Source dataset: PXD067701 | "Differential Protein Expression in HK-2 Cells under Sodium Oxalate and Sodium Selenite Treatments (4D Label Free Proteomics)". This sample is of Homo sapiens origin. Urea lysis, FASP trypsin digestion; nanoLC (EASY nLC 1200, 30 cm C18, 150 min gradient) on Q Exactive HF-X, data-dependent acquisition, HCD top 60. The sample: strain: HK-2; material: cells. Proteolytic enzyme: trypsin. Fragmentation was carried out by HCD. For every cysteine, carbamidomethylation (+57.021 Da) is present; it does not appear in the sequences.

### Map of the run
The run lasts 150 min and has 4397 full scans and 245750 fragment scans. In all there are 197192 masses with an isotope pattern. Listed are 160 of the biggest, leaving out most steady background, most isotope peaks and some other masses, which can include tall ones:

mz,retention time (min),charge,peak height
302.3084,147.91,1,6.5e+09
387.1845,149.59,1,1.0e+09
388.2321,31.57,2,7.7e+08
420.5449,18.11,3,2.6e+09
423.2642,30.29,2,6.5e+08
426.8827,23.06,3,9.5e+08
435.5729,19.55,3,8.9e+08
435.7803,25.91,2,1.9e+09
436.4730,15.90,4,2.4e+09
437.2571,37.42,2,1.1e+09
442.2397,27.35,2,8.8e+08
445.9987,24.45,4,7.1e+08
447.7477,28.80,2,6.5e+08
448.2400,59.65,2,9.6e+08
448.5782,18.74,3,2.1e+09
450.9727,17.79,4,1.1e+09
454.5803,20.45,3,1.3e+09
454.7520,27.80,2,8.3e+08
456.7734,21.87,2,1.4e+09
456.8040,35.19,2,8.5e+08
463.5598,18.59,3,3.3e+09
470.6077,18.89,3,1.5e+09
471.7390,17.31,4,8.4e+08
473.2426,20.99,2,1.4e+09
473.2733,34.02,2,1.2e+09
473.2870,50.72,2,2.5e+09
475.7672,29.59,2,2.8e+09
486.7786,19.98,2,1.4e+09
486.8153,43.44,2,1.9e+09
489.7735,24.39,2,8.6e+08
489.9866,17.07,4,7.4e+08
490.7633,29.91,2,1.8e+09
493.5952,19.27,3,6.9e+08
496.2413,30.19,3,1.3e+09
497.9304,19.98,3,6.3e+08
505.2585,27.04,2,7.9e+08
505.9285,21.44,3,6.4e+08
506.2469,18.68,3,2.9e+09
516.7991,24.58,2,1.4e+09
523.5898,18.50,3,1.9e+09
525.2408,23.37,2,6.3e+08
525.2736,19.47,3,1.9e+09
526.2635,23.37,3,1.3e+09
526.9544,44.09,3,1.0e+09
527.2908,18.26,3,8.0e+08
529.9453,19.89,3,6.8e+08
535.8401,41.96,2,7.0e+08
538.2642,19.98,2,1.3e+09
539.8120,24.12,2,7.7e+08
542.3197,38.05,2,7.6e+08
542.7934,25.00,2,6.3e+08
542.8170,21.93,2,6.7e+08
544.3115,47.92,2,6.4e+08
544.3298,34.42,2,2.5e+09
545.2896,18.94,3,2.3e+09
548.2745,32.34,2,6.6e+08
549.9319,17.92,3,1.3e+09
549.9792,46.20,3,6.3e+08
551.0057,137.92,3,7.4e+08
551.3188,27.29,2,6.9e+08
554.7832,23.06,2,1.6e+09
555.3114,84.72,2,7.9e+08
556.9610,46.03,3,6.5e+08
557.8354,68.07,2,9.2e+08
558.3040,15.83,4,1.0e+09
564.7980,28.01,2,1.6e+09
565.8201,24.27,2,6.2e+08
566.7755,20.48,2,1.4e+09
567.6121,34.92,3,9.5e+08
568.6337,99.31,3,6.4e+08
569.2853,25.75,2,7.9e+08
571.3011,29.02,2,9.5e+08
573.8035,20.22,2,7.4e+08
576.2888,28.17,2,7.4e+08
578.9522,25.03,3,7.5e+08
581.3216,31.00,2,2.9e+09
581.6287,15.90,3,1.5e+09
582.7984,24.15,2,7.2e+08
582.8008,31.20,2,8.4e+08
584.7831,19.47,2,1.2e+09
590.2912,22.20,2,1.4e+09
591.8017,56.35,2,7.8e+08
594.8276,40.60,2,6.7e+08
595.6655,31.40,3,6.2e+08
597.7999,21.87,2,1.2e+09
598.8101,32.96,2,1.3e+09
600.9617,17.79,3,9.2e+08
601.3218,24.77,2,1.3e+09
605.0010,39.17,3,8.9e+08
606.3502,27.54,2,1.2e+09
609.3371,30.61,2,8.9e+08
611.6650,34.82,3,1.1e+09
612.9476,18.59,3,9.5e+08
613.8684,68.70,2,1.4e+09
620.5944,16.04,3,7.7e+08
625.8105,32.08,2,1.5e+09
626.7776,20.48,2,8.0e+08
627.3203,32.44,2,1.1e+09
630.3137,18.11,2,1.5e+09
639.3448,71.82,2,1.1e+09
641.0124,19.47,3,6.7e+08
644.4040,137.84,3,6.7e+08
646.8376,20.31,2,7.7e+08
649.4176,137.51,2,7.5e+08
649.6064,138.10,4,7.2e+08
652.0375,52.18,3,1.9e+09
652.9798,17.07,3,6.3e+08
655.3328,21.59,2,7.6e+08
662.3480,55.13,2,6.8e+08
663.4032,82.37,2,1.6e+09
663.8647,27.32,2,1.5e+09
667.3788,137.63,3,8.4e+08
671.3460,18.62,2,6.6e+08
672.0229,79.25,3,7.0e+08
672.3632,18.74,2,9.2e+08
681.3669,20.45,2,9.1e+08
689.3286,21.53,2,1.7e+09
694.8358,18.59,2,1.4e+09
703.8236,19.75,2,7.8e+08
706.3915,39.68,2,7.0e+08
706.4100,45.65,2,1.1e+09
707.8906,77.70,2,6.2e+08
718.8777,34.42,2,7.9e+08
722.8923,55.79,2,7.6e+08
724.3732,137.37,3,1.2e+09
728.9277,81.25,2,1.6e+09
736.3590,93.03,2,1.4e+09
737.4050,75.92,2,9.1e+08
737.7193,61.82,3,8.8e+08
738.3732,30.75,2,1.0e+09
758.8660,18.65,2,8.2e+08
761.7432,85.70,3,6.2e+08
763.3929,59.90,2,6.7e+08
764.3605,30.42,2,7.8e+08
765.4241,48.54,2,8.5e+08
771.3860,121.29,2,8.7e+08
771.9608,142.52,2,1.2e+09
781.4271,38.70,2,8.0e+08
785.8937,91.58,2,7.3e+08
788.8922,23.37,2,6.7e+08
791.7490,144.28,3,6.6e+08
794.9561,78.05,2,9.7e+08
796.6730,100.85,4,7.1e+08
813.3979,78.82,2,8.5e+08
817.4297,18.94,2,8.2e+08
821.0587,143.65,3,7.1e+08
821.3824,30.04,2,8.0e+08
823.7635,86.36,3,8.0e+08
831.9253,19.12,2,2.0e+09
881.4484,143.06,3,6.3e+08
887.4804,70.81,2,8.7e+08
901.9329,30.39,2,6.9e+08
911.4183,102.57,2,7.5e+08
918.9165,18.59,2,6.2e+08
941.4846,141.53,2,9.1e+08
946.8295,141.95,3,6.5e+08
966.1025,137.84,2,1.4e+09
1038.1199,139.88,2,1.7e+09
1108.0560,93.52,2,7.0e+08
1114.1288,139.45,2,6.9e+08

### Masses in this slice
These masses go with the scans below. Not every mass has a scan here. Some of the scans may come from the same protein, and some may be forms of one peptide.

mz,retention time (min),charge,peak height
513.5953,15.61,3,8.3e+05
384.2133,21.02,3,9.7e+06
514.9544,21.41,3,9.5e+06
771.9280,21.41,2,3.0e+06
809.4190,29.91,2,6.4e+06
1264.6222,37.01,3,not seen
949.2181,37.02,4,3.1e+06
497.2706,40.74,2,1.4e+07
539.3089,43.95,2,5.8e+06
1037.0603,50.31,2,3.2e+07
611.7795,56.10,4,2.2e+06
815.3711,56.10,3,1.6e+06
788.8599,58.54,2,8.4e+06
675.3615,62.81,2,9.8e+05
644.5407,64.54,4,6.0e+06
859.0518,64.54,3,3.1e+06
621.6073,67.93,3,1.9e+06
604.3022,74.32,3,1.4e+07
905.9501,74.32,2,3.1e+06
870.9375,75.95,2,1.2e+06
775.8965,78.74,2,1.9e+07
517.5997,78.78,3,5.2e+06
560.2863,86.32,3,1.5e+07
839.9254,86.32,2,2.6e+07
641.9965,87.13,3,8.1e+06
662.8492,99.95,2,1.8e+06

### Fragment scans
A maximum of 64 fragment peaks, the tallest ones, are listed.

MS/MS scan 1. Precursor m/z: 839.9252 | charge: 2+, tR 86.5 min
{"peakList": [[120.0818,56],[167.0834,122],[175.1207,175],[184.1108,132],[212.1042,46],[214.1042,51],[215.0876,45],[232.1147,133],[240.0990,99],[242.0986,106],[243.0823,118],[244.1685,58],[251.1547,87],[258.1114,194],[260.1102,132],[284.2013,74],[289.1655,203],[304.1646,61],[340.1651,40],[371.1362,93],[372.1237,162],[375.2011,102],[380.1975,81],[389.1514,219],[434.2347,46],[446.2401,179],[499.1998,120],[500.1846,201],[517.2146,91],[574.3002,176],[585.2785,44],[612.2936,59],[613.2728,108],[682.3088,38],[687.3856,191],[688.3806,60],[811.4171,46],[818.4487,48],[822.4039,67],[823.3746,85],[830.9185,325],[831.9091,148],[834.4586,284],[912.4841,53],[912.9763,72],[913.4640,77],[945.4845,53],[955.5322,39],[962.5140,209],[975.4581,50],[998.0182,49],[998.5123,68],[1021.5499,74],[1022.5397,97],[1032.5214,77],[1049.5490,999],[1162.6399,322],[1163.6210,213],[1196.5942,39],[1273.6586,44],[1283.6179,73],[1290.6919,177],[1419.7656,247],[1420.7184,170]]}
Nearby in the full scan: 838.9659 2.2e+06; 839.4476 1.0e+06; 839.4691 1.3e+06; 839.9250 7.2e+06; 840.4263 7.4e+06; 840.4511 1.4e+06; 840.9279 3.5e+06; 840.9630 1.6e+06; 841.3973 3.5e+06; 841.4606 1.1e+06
Labelled peaks: 175.1207 = y1+, 304.1646 = y2+, 375.2011 = y3+, 446.2401 = y4+, 574.3002 = y5+, 687.3856 = y6+, 834.4586 = y7+, 962.5140 = y8+, 1049.5490 = y9+, 1162.6399 = y10+, 1290.6919 = y11+, 260.1102 = b2+, 389.1514 = b3+, 517.2146 = b4+, 945.4845 = y8-NH3+, 1032.5214 = y9-NH3+, 1273.6586 = y11-NH3+, 242.0986 = b2-H2O+, 243.0823 = b2-NH3+, 372.1237 = b3-NH3+, 499.1998 = b4-H2O+, 500.1846 = b4-NH3+, 613.2728 = b5-NH3+, 232.1147 = a2+, 830.9185 = precursor-H2O++, 240.0990 = int(EQ-H2O), 258.1114 = int(EQ), 120.0818 = Imm-F
Peptide call: QMEQISQFLQAAER (almost certain)

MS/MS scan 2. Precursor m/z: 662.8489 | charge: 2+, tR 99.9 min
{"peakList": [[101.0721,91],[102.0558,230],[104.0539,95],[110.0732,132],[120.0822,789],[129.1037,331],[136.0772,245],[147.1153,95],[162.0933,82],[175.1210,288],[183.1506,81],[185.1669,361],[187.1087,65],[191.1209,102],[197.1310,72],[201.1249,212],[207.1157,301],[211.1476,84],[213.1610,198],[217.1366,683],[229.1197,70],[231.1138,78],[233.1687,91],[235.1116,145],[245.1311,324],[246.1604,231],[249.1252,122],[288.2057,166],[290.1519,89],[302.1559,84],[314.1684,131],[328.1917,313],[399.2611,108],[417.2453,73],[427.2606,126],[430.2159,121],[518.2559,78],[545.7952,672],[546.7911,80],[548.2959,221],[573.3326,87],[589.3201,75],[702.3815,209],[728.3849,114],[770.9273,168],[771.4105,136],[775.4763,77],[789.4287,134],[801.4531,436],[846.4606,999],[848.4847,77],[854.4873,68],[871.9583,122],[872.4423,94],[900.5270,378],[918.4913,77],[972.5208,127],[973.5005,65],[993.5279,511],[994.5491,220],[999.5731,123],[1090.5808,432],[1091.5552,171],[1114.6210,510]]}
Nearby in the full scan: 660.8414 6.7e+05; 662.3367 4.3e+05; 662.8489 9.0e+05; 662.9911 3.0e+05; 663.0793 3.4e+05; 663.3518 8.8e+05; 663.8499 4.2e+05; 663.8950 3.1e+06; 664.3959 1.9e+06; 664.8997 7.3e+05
Labelled peaks: 175.1210 = y1+, 288.2057 = y2+, 417.2453 = y3+, 548.2959 = y4+, 789.4287 = y6+, 846.4606 = y7+, 993.5279 = y8+, 1090.5808 = y9+, 545.7952 = y9++, 235.1116 = b2+, 207.1157 = a2+, 430.2159 = int(PFGQ), 101.0721 = Imm-Q, 102.0558 = Imm-E, 104.0539 = Imm-M, 120.0822 = Imm-F
Peptide call: FSPFGQIMEIR (almost certain)

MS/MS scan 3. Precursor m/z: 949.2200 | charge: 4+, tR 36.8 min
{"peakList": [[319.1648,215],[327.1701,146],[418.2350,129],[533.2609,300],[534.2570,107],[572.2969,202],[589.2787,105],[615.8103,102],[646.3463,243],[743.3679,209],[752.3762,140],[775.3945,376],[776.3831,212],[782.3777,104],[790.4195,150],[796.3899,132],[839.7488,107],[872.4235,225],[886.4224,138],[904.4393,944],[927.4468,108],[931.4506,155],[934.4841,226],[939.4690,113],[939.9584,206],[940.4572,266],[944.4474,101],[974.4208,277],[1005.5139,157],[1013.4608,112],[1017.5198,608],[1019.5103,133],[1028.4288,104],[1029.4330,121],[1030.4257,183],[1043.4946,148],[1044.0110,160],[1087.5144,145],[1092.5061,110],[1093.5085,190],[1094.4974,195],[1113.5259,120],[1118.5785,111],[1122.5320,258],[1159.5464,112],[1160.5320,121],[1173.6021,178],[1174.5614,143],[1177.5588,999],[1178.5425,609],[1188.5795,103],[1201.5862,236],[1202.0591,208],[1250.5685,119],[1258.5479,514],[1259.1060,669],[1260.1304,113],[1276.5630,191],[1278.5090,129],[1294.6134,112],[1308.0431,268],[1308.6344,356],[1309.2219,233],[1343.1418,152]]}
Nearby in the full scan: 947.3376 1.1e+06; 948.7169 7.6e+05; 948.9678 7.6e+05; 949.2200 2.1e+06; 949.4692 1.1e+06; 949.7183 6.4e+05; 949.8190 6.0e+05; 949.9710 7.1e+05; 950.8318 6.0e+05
Labelled peaks: 319.1648 = y3+, 418.2350 = y4+, 533.2609 = y5+, 646.3463 = y6+, 775.3945 = y7+, 904.4393 = y8+, 1017.5198 = y9+, 1177.5588 = y10+, 589.2787 = y10++, 572.2969 = b10++, 615.8103 = b11++, 752.3762 = b14++, 1043.4946 = b20++, 1122.5320 = b22++, 782.3777 = b23+++, 1201.5862 = b24++, 872.4235 = b26+++, 886.4224 = y8-H2O+, 1159.5464 = y10-H2O+, 1160.5320 = y10-NH3+, 1092.5061 = y21-H2O++, 743.3679 = b14-H2O++, 1113.5259 = b22-H2O++, 944.4474 = precursor-NH3++++
Peptide call: KRVDVEESEASSSVSISHSASATGNVCIEEIDVDGK with an M+2 precursor (more likely than not); alternatively KRVDVEESEASSSVSISHSASATGN(deam)VCIEEIDVDGK with an M+1 precursor (less likely)

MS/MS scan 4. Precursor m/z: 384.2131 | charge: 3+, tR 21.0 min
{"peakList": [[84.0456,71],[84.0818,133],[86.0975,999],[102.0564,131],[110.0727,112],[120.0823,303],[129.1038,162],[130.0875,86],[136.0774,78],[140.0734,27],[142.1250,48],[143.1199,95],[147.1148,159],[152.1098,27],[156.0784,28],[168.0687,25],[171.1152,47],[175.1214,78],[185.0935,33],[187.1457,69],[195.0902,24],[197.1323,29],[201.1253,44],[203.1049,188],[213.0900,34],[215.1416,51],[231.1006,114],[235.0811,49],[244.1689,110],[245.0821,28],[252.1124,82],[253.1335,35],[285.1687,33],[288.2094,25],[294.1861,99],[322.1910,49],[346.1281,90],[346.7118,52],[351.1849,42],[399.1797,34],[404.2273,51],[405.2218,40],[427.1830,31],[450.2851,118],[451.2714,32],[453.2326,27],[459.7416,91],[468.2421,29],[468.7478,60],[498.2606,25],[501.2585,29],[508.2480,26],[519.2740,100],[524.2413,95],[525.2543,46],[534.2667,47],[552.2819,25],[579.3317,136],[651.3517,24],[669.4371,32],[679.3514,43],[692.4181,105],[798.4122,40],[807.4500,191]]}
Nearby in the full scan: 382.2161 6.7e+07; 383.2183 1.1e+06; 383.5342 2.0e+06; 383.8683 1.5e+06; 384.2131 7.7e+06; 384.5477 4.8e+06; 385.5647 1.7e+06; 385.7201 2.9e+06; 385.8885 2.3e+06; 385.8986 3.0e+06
Labelled peaks: 147.1148 = y1+, 152.1098 = y2++, 450.2851 = y3+, 579.3317 = y4+, 692.4181 = y5+, 346.7118 = y5++, 807.4500 = y6+, 404.2273 = y6++, 468.7478 = y7++, 519.2740 = y8++, 215.1416 = b2+, 129.1038 = y1-H2O+, 130.0875 = y1-NH3+, 459.7416 = y7-H2O++, 197.1323 = b2-H2O+, 187.1457 = a2+, 203.1049 = int(TE-CO), 213.0900 = int(TE-H2O), 231.1006 = int(TE), 245.0821 = int(ED), 346.1281 = int(TED), 84.0456 = Imm-E-H2O, 84.0818 = Imm-K-NH3, 86.0975 = Imm-L/I, 102.0564 = Imm-E, 120.0823 = Imm-F
Peptide call: LTEDLEFRK (almost certain)

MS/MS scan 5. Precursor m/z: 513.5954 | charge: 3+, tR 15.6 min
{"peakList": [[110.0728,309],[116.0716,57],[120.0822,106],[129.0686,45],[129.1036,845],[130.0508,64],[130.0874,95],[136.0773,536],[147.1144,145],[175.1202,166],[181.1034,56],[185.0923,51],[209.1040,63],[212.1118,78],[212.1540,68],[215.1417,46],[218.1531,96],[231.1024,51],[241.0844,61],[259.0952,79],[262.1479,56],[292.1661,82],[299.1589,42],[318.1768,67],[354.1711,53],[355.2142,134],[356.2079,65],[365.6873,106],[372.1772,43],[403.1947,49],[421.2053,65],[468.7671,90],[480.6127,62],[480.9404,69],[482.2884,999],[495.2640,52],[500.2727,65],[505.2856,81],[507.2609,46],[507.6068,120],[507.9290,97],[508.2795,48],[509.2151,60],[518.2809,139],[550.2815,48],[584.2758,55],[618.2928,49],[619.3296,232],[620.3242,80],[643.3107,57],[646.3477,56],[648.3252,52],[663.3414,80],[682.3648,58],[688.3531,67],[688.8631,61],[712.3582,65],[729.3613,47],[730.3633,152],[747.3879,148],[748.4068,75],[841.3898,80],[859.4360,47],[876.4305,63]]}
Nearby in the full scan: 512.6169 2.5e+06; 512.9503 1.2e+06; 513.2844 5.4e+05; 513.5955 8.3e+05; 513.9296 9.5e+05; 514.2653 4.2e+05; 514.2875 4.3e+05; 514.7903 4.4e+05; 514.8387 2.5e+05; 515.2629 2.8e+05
Labelled peaks: 147.1144 = y1+, 218.1531 = y2+, 355.2142 = y3+, 518.2809 = y4+, 619.3296 = y5+, 747.3879 = y6+, 876.4305 = y7+, 495.2640 = y8++, 688.3531 = y11++, 292.1661 = b2+, 421.2053 = b3+, 663.3414 = b5+, 129.1036 = y1-H2O+, 130.0874 = y1-NH3+, 730.3633 = y6-NH3+, 365.6873 = y6-NH3++, 403.1947 = b3-H2O+, 584.2758 = b9-NH3++, 110.0728 = Imm-H, 136.0773 = Imm-Y
Peptide call: YKEELEQTYHAK (almost certain)

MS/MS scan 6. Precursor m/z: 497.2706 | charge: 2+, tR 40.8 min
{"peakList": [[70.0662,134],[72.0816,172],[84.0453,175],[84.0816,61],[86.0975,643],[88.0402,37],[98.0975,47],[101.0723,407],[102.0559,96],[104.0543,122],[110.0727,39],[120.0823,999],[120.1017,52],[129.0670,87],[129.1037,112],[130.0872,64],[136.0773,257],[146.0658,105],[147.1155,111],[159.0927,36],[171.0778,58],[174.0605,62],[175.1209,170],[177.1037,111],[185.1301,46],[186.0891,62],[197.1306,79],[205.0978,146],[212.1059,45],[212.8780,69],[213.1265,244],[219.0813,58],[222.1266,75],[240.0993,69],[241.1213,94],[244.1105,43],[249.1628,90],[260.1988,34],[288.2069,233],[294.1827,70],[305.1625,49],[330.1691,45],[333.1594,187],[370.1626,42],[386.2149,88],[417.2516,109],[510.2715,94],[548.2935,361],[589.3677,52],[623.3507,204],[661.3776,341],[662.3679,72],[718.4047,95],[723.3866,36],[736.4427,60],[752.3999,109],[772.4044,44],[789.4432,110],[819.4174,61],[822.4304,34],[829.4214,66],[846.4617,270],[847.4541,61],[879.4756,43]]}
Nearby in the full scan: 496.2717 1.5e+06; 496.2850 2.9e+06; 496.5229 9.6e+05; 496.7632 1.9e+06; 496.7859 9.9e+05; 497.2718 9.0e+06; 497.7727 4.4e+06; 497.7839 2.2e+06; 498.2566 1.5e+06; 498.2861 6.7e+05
Against scan 2, the neutral mass is about 331.16 Da lighter. Shared peaks include scan 2's y1+, y2+, y3+, y4+, y6+ and y7+.
Labelled peaks: 175.1209 = y1+, 288.2069 = y2+, 417.2516 = y3+, 548.2935 = y4+, 661.3776 = y5+, 789.4432 = y6+, 846.4617 = y7+, 205.0978 = b2+, 333.1594 = b3+, 819.4174 = b7+, 772.4044 = y6-NH3+, 386.2149 = y6-H2O++, 177.1037 = a2+, 305.1625 = a3+, 186.0891 = int(GQ), 84.0453 = Imm-E-H2O, 86.0975 = Imm-L/I, 101.0723 = Imm-Q, 102.0559 = Imm-E, 104.0543 = Imm-M, 120.0823 = Imm-F
Peptide call: FGQIMEIR (almost certain)

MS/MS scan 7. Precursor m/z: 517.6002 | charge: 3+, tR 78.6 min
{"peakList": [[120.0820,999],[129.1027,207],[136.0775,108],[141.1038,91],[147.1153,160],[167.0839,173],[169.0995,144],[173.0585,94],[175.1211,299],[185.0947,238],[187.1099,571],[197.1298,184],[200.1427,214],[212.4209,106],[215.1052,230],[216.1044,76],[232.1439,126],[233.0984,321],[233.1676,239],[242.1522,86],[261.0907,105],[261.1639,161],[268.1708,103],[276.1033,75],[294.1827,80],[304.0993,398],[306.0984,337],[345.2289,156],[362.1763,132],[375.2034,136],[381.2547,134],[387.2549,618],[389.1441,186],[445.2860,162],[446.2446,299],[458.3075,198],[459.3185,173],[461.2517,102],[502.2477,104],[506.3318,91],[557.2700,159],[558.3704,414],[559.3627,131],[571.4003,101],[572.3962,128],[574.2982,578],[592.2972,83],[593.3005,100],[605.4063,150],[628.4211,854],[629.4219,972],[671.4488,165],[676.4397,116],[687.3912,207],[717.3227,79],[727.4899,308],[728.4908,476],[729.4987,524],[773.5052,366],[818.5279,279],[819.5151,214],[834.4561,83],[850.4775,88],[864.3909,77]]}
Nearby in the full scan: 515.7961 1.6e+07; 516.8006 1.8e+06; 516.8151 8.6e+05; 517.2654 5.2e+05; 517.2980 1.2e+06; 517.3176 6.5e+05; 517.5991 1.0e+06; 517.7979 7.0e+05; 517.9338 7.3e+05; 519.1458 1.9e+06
Relative to scan 1, this peptide measures about 128.06 Da lighter. The peaks in common include scan 1's y1+, y3+, y4+, y5+, y6+ and y7+. Moved by the same mass: that scan's b3+ to 261.0907 (b2+ here).
Labelled peaks: 175.1211 = y1+, 375.2034 = y3+, 446.2446 = y4+, 574.2982 = y5+, 687.3912 = y6+, 834.4561 = y7+, 261.0907 = b2+, 389.1441 = b3+, 717.3227 = b6+, 864.3909 = b7+, 215.1052 = y4-NH3++, 557.2700 = y5-NH3+, 233.0984 = a2+, 120.0820 = Imm-F
Peptide call: MEQISQFLQAAER (almost certain)

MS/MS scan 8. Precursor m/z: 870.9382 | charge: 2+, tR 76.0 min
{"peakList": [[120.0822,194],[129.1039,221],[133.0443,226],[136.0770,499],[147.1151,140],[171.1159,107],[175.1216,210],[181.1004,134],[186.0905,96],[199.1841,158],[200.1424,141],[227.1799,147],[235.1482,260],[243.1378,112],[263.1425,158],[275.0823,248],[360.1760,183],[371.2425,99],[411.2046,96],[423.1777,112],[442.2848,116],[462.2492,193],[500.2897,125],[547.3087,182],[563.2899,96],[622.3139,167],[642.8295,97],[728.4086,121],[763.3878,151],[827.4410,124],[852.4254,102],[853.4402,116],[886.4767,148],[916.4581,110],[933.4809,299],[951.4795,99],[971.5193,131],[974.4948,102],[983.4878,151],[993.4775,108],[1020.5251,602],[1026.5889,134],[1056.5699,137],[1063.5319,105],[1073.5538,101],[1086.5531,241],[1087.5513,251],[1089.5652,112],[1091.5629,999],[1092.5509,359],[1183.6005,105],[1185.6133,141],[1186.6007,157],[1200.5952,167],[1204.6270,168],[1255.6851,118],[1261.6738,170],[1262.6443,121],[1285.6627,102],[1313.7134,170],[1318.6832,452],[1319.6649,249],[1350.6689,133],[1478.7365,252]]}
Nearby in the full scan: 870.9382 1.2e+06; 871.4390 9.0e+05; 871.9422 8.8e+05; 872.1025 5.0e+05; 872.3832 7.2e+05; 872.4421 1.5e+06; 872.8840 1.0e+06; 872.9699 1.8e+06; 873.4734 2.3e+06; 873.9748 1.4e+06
Labelled peaks: 175.1216 = y1+, 547.3087 = y4+, 763.3878 = y6+, 933.4809 = y8+, 1020.5251 = y9+, 1091.5629 = y10+, 1261.6738 = y12+, 1318.6832 = y13+, 1478.7365 = y14+, 263.1425 = b2+, 423.1777 = b3+, 916.4581 = y8-NH3+, 1073.5538 = y10-H2O+, 235.1482 = a2+, 275.0823 = int(CGG), 133.0443 = Imm-C(cam), 136.0770 = Imm-Y
Peptide call: VYCGGIASGLTDQLMR (almost certain)

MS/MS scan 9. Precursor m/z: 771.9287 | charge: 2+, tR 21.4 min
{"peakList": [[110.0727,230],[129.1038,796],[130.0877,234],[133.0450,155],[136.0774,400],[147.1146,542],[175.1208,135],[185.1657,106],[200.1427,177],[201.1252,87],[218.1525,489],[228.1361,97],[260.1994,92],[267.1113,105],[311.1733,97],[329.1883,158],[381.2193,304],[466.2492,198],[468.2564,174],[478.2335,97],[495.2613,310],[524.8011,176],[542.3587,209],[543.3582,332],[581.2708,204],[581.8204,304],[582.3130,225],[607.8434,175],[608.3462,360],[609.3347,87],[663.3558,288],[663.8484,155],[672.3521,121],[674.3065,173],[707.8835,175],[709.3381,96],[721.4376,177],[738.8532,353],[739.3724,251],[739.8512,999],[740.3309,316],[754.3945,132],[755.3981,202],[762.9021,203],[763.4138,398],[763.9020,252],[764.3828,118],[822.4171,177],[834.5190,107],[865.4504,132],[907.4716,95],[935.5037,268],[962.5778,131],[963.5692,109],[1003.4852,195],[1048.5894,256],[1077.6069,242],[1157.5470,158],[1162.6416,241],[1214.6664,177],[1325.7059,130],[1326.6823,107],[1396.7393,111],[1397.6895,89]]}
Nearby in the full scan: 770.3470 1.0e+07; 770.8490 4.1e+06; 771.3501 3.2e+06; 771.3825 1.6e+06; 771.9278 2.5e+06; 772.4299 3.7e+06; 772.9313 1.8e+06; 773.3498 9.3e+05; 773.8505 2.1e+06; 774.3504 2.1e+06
Labelled peaks: 147.1146 = y1+, 218.1525 = y2+, 381.2193 = y3+, 495.2613 = y4+, 608.3462 = y5+, 721.4376 = y6+, 834.5190 = y7+, 962.5778 = y8+, 1077.6069 = y9+, 1214.6664 = y10+, 607.8434 = y10++, 672.3521 = y11++, 707.8835 = y12++, 200.1427 = b2+, 329.1883 = b3+, 466.2492 = b4+, 581.2708 = b5+, 709.3381 = b6+, 822.4171 = b7+, 935.5037 = b8+, 468.2564 = b8++, 1048.5894 = b9+, 524.8011 = b9++, 1162.6416 = b10+, 581.8204 = b10++, 1325.7059 = b11+, 663.3558 = b11++, 1396.7393 = b12+, 129.1038 = y1-H2O+, 130.0877 = y1-NH3+, 201.1252 = y2-NH3+, 478.2335 = y4-NH3+, 1326.6823 = y11-NH3+, 663.8484 = y11-NH3++, 311.1733 = b3-H2O+, 763.4138 = precursor-NH3++, 228.1361 = int(LN), 267.1113 = int(EH), 110.0727 = Imm-H, 136.0774 = Imm-Y
Peptide call: KAEHDQLLLNYAK (almost certain)

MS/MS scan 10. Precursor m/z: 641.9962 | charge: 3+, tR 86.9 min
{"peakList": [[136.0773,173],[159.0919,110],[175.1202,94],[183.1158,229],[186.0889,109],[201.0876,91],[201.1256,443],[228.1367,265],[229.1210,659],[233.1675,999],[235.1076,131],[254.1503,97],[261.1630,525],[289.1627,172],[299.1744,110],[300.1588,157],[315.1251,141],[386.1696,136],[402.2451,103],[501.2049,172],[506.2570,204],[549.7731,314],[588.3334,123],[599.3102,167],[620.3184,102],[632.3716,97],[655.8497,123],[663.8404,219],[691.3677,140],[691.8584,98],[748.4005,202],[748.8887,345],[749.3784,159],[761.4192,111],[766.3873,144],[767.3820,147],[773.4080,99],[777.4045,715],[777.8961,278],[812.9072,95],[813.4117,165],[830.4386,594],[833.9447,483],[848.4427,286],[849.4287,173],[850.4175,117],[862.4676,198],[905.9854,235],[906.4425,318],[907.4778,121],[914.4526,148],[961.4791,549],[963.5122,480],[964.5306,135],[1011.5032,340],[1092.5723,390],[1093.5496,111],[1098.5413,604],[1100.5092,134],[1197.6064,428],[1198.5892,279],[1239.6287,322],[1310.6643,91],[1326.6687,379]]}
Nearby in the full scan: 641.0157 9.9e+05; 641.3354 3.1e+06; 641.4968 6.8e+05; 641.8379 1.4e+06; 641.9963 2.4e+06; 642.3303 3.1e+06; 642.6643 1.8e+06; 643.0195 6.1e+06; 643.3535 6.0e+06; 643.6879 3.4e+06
Labelled peaks: 175.1202 = y1+, 289.1627 = y3+, 402.2451 = y4+, 588.3334 = y5+, 773.4080 = y7+, 830.4386 = y8+, 961.4791 = y9+, 1098.5413 = y10+, 549.7731 = y10++, 1197.6064 = y11+, 599.3102 = y11++, 1310.6643 = y12+, 655.8497 = y12++, 691.3677 = y13++, 748.4005 = y14++, 812.9072 = y15++, 848.4427 = y16++, 229.1210 = b2+, 300.1588 = b3+, 963.5122 = b9+, 813.4117 = y8-NH3+, 201.1256 = a2+, 228.1367 = int(LGG), 299.1744 = int(NAI), 386.1696 = int(AENA), 159.0919 = Imm-W
Peptide call: LDAENAIVHMGGQWLGGR (almost certain)

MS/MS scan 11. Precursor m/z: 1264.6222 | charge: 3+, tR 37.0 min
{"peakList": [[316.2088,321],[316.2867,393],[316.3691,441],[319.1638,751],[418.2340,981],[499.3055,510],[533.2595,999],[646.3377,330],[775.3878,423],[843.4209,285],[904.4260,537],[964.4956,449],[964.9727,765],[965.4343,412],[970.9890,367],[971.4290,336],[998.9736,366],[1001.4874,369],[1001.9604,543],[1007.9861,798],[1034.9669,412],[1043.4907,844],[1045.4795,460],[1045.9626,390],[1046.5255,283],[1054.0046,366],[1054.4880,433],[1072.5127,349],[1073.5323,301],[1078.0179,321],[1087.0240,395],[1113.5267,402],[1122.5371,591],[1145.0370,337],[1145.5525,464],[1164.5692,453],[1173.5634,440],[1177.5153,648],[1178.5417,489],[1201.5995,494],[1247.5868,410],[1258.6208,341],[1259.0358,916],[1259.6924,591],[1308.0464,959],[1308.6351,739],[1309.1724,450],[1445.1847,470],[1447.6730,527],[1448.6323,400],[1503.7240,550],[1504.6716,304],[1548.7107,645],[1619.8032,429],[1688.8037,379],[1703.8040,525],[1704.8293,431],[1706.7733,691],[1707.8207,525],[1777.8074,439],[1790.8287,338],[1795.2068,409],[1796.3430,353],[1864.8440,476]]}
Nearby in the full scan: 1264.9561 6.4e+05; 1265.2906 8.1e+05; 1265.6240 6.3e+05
Labelled peaks: 319.1638 = y3+, 418.2340 = y4+, 533.2595 = y5+, 646.3377 = y6+, 775.3878 = y7+, 904.4260 = y8+, 1447.6730 = y13+, 1548.7107 = y14+, 1706.7733 = y16+, 1777.8074 = y17+, 1864.8440 = y18+, 1145.0370 = y22++, 499.3055 = b4+, 1072.5127 = b9+, 1503.7240 = b14+, 1007.9861 = b19++, 1043.4907 = b20++, 1087.0240 = b21++, 1122.5371 = b22++, 1258.6208 = b25++, 1688.8037 = y16-H2O+, 843.4209 = b16-H2O++, 998.9736 = b19-H2O++, 1078.0179 = b21-H2O++, 1113.5267 = b22-H2O++, 1164.5692 = b23-NH3++
Peptide call: KRVDVEESEASSSVSISHSASATGNVCIEEIDVDGK (highly likely)

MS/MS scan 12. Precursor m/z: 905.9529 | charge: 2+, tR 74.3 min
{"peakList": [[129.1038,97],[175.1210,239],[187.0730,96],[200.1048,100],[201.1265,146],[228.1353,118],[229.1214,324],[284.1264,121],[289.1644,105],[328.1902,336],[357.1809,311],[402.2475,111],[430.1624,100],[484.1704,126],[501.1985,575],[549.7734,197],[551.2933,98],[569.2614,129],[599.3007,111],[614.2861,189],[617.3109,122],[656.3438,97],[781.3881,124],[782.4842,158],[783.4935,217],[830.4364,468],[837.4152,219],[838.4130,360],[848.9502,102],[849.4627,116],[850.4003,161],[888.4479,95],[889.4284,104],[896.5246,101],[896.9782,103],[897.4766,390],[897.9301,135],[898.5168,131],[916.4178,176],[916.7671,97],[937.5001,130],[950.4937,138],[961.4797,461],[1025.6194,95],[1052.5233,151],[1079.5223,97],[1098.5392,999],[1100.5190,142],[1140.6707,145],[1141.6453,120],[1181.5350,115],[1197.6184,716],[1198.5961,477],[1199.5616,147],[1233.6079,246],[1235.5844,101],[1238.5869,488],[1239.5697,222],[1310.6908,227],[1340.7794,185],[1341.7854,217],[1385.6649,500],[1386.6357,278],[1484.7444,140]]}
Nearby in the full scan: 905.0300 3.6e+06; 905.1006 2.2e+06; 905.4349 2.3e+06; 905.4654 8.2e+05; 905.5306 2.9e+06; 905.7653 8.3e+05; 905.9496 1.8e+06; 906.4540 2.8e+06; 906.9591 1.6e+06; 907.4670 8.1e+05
Compared with scan 10, this peptide measures about 113.08 Da lighter. The peaks in common include scan 10's y4+, y8+, y9+, y10+, y10++, y11+, y11++ and y12+.
Labelled peaks: 175.1210 = y1+, 289.1644 = y3+, 402.2475 = y4+, 830.4364 = y8+, 961.4797 = y9+, 1098.5392 = y10+, 549.7734 = y10++, 1197.6184 = y11+, 599.3007 = y11++, 1310.6908 = y12+, 187.0730 = b2+, 430.1624 = b4+, 501.1985 = b5+, 614.2861 = b6+, 484.1704 = b5-NH3+, 228.1353 = int(LGG)
Peptide call: DAENAIVHMGGQWLGGR (almost certain)

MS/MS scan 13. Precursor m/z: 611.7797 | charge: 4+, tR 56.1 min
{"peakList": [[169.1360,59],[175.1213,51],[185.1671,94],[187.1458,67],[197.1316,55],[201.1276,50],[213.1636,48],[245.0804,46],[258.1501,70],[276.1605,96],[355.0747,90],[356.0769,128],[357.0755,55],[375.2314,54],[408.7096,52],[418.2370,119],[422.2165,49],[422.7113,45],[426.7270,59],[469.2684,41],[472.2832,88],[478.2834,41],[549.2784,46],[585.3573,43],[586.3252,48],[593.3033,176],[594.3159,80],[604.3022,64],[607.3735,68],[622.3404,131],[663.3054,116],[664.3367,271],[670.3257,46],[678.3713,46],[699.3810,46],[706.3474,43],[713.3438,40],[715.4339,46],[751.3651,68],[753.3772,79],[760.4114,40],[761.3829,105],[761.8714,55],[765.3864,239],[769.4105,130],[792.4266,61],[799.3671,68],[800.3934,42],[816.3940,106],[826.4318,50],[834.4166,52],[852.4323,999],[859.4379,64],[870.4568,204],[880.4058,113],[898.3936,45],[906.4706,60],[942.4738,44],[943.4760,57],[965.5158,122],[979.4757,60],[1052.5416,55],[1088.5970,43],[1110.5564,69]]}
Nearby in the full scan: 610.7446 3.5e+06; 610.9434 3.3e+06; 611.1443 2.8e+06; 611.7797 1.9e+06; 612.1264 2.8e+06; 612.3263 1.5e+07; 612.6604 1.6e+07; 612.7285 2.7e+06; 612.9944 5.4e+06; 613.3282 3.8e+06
Labelled peaks: 175.1213 = y1+, 751.3651 = y5+, 880.4058 = y6+, 979.4757 = y7+, 898.3936 = b8+, 197.1316 = b2-H2O+, 187.1458 = a2+
Peptide call: ITEHTSNDPYCFVEFYEHR (highly likely)

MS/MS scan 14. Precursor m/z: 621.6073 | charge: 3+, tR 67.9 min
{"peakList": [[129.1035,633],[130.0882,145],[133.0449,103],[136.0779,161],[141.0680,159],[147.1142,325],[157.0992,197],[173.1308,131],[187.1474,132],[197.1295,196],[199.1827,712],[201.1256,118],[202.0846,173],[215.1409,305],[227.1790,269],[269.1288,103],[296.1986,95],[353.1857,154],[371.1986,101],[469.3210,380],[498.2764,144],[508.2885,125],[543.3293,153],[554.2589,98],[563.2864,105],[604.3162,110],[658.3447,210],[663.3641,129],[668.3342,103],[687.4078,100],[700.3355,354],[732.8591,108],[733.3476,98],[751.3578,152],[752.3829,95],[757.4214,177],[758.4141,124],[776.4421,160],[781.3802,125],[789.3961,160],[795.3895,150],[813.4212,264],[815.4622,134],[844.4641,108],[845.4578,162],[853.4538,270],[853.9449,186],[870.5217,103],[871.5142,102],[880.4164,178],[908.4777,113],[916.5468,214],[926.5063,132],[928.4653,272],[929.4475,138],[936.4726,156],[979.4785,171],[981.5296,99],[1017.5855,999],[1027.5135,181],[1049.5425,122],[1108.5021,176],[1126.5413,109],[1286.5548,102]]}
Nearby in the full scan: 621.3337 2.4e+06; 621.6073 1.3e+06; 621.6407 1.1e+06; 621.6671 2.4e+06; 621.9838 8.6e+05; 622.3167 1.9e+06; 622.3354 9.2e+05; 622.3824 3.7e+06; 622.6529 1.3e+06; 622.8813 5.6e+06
Relative to scan 13, the neutral mass is about 581.29 Da lighter. Recurring here: that scan's y5+, y6+ and y7+.
Labelled peaks: 751.3578 = y5+, 880.4164 = y6+, 979.4785 = y7+, 1126.5413 = y8+, 1286.5548 = y9+, 202.0846 = b2+, 733.3476 = y5-H2O+, 133.0449 = Imm-C(cam), 136.0779 = Imm-Y
Peptide call: SNDPYCFVEFYEHR (more likely than not)

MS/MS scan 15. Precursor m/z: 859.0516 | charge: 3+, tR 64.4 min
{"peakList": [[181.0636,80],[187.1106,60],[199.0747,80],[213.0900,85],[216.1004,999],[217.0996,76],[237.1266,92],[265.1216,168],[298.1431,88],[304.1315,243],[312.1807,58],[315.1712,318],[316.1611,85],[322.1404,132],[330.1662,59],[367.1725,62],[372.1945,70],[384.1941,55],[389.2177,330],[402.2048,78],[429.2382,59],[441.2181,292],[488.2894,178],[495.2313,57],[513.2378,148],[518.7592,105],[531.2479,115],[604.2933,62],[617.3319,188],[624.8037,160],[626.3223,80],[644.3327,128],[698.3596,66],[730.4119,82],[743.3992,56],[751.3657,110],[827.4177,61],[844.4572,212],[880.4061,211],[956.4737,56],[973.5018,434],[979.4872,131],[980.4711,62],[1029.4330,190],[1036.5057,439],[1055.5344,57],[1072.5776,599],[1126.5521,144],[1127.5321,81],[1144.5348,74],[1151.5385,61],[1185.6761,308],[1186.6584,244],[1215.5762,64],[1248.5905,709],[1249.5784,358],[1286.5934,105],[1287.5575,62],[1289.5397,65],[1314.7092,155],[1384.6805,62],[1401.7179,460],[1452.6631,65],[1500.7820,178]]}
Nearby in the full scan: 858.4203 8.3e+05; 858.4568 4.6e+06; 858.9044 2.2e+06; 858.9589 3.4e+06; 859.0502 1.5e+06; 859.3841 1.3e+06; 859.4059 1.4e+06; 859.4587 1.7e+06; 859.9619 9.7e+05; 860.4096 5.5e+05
Compared with scan 13, the neutral mass is about 131.04 Da heavier. The peaks in common include that scan's y5+, y6+ and y7+. Moved by the same mass: scan 13's b8+ to 1029.4330 (b9+ here).
Labelled peaks: 312.1807 = y2+, 441.2181 = y3+, 604.2933 = y4+, 751.3657 = y5+, 880.4061 = y6+, 979.4872 = y7+, 1126.5521 = y8+, 1286.5934 = y9+, 1029.4330 = b9+, 1289.5397 = b11+, 367.1725 = y5-H2O++
Peptide call: MITEHTSNDPYCFVEFYEHR (highly likely)

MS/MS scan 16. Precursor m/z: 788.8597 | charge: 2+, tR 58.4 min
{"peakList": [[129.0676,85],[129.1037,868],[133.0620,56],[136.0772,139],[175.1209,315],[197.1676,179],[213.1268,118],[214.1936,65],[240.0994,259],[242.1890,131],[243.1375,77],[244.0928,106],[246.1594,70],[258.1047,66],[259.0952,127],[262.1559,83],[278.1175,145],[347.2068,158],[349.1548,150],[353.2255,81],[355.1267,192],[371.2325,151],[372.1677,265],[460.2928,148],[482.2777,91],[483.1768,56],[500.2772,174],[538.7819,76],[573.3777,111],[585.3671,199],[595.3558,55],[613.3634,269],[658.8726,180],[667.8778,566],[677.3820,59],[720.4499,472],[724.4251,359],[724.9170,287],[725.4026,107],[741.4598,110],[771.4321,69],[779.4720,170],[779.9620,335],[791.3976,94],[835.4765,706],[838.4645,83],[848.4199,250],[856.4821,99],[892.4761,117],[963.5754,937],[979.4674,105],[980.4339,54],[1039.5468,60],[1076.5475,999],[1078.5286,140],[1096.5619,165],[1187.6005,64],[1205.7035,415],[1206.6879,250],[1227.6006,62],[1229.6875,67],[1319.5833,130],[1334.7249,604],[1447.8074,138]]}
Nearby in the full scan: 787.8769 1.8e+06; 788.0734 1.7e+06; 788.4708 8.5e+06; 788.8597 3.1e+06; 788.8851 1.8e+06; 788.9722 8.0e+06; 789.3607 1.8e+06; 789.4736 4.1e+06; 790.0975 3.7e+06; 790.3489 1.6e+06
Labelled peaks: 175.1209 = y1+, 791.3976 = y6+, 848.4199 = y7+, 979.4674 = y8+, 1319.5833 = y11+, 258.1047 = b2+, 240.0994 = b2-H2O+, 355.1267 = b3-H2O+, 483.1768 = b4-H2O+
Peptide call: EQDQPMGGWEMIR (more likely than not)

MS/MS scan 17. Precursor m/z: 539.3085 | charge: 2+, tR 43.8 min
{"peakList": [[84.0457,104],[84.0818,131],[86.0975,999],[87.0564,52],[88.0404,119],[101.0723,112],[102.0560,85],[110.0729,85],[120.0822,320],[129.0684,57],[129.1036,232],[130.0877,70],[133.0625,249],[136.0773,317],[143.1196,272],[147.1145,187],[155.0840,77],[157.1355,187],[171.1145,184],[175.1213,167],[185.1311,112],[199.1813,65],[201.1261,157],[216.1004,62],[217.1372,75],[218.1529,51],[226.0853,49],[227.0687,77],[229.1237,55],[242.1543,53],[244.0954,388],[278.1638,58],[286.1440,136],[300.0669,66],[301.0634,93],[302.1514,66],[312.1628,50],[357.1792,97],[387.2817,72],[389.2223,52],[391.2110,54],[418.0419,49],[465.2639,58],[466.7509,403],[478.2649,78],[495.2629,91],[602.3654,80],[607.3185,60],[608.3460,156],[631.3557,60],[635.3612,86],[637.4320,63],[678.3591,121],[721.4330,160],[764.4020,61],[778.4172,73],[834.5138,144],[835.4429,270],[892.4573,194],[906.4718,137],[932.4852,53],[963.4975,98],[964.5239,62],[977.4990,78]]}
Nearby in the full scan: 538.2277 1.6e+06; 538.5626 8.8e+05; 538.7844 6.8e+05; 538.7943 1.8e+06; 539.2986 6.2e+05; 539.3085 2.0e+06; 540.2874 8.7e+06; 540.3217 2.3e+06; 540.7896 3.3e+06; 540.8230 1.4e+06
Against scan 9, this peptide measures about 465.24 Da lighter. The peaks in common include that scan's y1+, y2+, y4+, y5+, y6+ and y7+. Shifted by that mass: scan 9's b6+ to 244.0954 (b2+ here), b7+ to 357.1792 (b3+ here).
Labelled peaks: 147.1145 = y1+, 218.1529 = y2+, 495.2629 = y4+, 608.3460 = y5+, 721.4330 = y6+, 834.5138 = y7+, 244.0954 = b2+, 357.1792 = b3+, 129.1036 = y1-H2O+, 130.0877 = y1-NH3+, 201.1261 = y2-NH3+, 226.0853 = b2-H2O+, 227.0687 = b2-NH3+, 88.0404 = a1+, 216.1004 = a2+, 84.0457 = Imm-Q-NH3, 84.0818 = Imm-K-NH3, 86.0975 = Imm-L/I, 87.0564 = Imm-N, 101.0723 = Imm-Q, 136.0773 = Imm-Y
Peptide call: DQLLLNYAK (almost certain)

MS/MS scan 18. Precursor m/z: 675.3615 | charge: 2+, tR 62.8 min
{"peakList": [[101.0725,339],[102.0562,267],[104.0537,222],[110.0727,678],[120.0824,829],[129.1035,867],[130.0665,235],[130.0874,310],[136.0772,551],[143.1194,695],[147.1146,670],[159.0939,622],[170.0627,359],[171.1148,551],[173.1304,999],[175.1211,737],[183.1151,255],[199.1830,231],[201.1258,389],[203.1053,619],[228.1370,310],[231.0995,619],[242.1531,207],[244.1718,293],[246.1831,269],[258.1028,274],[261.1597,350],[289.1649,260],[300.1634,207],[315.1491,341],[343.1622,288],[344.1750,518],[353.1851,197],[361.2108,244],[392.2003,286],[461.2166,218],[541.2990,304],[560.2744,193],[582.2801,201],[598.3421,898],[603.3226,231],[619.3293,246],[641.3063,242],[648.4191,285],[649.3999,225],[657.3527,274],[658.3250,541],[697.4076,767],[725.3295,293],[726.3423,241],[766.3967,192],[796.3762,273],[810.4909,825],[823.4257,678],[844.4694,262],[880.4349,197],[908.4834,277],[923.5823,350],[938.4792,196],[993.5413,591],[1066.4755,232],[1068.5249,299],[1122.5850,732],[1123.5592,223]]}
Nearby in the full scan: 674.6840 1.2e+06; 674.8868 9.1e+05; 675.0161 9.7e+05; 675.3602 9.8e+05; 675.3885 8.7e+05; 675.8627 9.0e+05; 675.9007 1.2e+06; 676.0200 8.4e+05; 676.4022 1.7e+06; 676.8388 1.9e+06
Labelled peaks: 147.1146 = y1+, 246.1831 = y2+, 361.2108 = y3+, 844.4694 = y7+, 1122.5850 = y9+, 228.1370 = b2+, 343.1622 = b3+, 129.1035 = y1-H2O+, 130.0874 = y1-NH3+, 344.1750 = y3-NH3+, 101.0725 = Imm-Q, 102.0562 = Imm-E, 136.0772 = Imm-Y
Peptide call: LNDYEQLLDVK (almost certain)

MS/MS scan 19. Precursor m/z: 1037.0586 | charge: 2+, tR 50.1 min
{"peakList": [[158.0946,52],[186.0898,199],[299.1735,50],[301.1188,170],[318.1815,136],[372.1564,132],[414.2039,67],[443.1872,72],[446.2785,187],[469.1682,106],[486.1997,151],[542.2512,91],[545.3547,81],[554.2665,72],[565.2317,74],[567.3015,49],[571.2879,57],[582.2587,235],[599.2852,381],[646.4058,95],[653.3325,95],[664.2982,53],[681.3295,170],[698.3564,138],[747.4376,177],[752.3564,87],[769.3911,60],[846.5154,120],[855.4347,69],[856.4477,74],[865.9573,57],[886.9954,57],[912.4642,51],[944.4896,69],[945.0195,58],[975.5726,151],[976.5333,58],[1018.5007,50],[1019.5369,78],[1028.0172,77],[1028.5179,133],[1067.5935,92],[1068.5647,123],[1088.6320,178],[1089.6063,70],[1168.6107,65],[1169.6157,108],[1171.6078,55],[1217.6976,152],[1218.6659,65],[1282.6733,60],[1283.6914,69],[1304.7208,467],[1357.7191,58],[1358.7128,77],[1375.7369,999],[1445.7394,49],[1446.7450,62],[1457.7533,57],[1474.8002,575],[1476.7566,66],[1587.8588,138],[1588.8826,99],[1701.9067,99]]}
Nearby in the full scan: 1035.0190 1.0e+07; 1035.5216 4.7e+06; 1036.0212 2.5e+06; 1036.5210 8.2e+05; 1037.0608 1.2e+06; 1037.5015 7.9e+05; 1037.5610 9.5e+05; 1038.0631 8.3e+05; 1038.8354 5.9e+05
Labelled peaks: 976.5333 = y8+, 1089.6063 = y9+, 1218.6659 = y10+, 1446.7450 = y12+, 1701.9067 = y15+, 855.4347 = b8+, 158.0946 = y1-NH3+, 912.4642 = b16-H2O++, 1028.5179 = precursor-NH3++
Peptide call: QRSPASDLELRFAQELGR (more likely than not)

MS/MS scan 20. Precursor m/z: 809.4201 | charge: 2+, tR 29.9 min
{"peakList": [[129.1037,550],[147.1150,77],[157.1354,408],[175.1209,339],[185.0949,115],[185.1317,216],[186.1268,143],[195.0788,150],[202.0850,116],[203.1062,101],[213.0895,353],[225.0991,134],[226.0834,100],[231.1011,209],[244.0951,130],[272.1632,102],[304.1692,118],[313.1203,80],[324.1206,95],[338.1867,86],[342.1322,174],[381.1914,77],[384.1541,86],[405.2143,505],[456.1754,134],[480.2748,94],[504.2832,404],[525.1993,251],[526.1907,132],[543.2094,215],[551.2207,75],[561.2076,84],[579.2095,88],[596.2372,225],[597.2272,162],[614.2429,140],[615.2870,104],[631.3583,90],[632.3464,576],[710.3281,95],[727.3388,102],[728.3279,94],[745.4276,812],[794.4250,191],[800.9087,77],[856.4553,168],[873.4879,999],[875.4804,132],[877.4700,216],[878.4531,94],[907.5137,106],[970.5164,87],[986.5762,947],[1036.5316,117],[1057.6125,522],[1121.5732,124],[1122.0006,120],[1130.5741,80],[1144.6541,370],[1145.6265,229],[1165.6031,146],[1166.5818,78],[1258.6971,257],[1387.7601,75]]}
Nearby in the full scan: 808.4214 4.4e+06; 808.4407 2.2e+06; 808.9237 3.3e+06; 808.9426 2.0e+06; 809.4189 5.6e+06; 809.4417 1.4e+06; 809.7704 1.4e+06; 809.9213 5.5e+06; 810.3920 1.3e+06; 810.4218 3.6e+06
Labelled peaks: 175.1209 = y1+, 304.1692 = y2+, 405.2143 = y3+, 504.2832 = y4+, 632.3464 = y5+, 745.4276 = y6+, 873.4879 = y7+, 986.5762 = y8+, 1057.6125 = y9+, 1144.6541 = y10+, 1258.6971 = y11+, 231.1011 = b2+, 856.4553 = y7-NH3+, 213.0895 = b2-H2O+, 342.1322 = b3-H2O+, 456.1754 = b4-H2O+, 543.2094 = b5-H2O+, 614.2429 = b6-H2O+, 727.3388 = b7-H2O+, 728.3279 = b7-NH3+, 203.1062 = a2+, 800.9087 = precursor-NH3++, 157.1354 = int(AL-CO), 185.1317 = int(AL), 202.0850 = int(NS), 226.0834 = int(EN-H2O), 244.0951 = int(EN), 272.1632 = int(SAL)
Peptide call: ETENSALQLQVTER (almost certain)

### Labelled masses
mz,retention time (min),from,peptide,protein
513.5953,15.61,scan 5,YKEELEQTYHAK,LMNB1
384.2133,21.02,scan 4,LTEDLEFRK,LMNB1
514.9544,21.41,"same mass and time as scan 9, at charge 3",KAEHDQLLLNYAK,LMNB1
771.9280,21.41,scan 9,KAEHDQLLLNYAK,LMNB1
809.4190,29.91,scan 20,ETENSALQLQVTER,LMNB1
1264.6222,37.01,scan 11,KRVDVEESEASSSVSISHSASATGNVCIEEIDVDGK,LMNB1
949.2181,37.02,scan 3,KRVDVEESEASSSVSISHSASATGNVCIEEIDVDGK with an M+2 precursor (uncertain),LMNB1
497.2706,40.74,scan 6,FGQIMEIR,TIAL1 (or a close relative)
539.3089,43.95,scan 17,DQLLLNYAK,LMNB1
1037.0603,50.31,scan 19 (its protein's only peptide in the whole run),QRSPASDLELRFAQELGR (uncertain),"SPEG, if the peptide is right (rests on one peptide)"
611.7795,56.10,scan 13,ITEHTSNDPYCFVEFYEHR,TIAL1
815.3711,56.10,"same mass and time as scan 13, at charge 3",ITEHTSNDPYCFVEFYEHR,TIAL1
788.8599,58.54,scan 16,EQDQPMGGWEMIR (uncertain),"LMNB1, if the peptide is right"
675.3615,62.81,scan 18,LNDYEQLLDVK,LMNB1
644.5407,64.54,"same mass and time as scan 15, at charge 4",MITEHTSNDPYCFVEFYEHR,TIAL1
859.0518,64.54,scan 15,MITEHTSNDPYCFVEFYEHR,TIAL1
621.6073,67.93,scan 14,SNDPYCFVEFYEHR (uncertain),"TIAL1, if the peptide is right"
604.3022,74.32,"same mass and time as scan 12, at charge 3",DAENAIVHMGGQWLGGR,TIAL1
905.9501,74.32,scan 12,DAENAIVHMGGQWLGGR,TIAL1
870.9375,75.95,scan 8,VYCGGIASGLTDQLMR,TIAL1
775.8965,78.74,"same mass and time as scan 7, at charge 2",MEQISQFLQAAER,TAGLN2
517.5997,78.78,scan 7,MEQISQFLQAAER,TAGLN2
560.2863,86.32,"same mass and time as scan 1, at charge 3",QMEQISQFLQAAER,TAGLN2
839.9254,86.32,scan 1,QMEQISQFLQAAER,TAGLN2
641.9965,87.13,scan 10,LDAENAIVHMGGQWLGGR,TIAL1
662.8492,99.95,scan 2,FSPFGQIMEIR,TIAL1 (or a close relative)

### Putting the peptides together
- Scans 1 and 7: 2 peptides of Transgelin-2 (TAGLN2, P37802). These scans cover residues 89-102 of its 199 residues.
- Scans 2, 6, 8, 10, 12, 13 and 15: 7 peptides of Nucleolysin TIAR (TIAL1, Q01085). These scans cover residues 40-59, 149-166, 207-222 and 225-235 of its 375 residues. 2 of the peptides could also come from a close relative. Scan 14 may belong here too.
- Scans 3, 4, 5, 9, 11, 17, 18 and 20: 7 peptides of Lamin-B1 (LMNB1, P20700). These scans cover residues 54-67, 111-123, 201-209, 260-271, 357-367 and 417-452 of its 586 residues. Scan 16 may belong here too.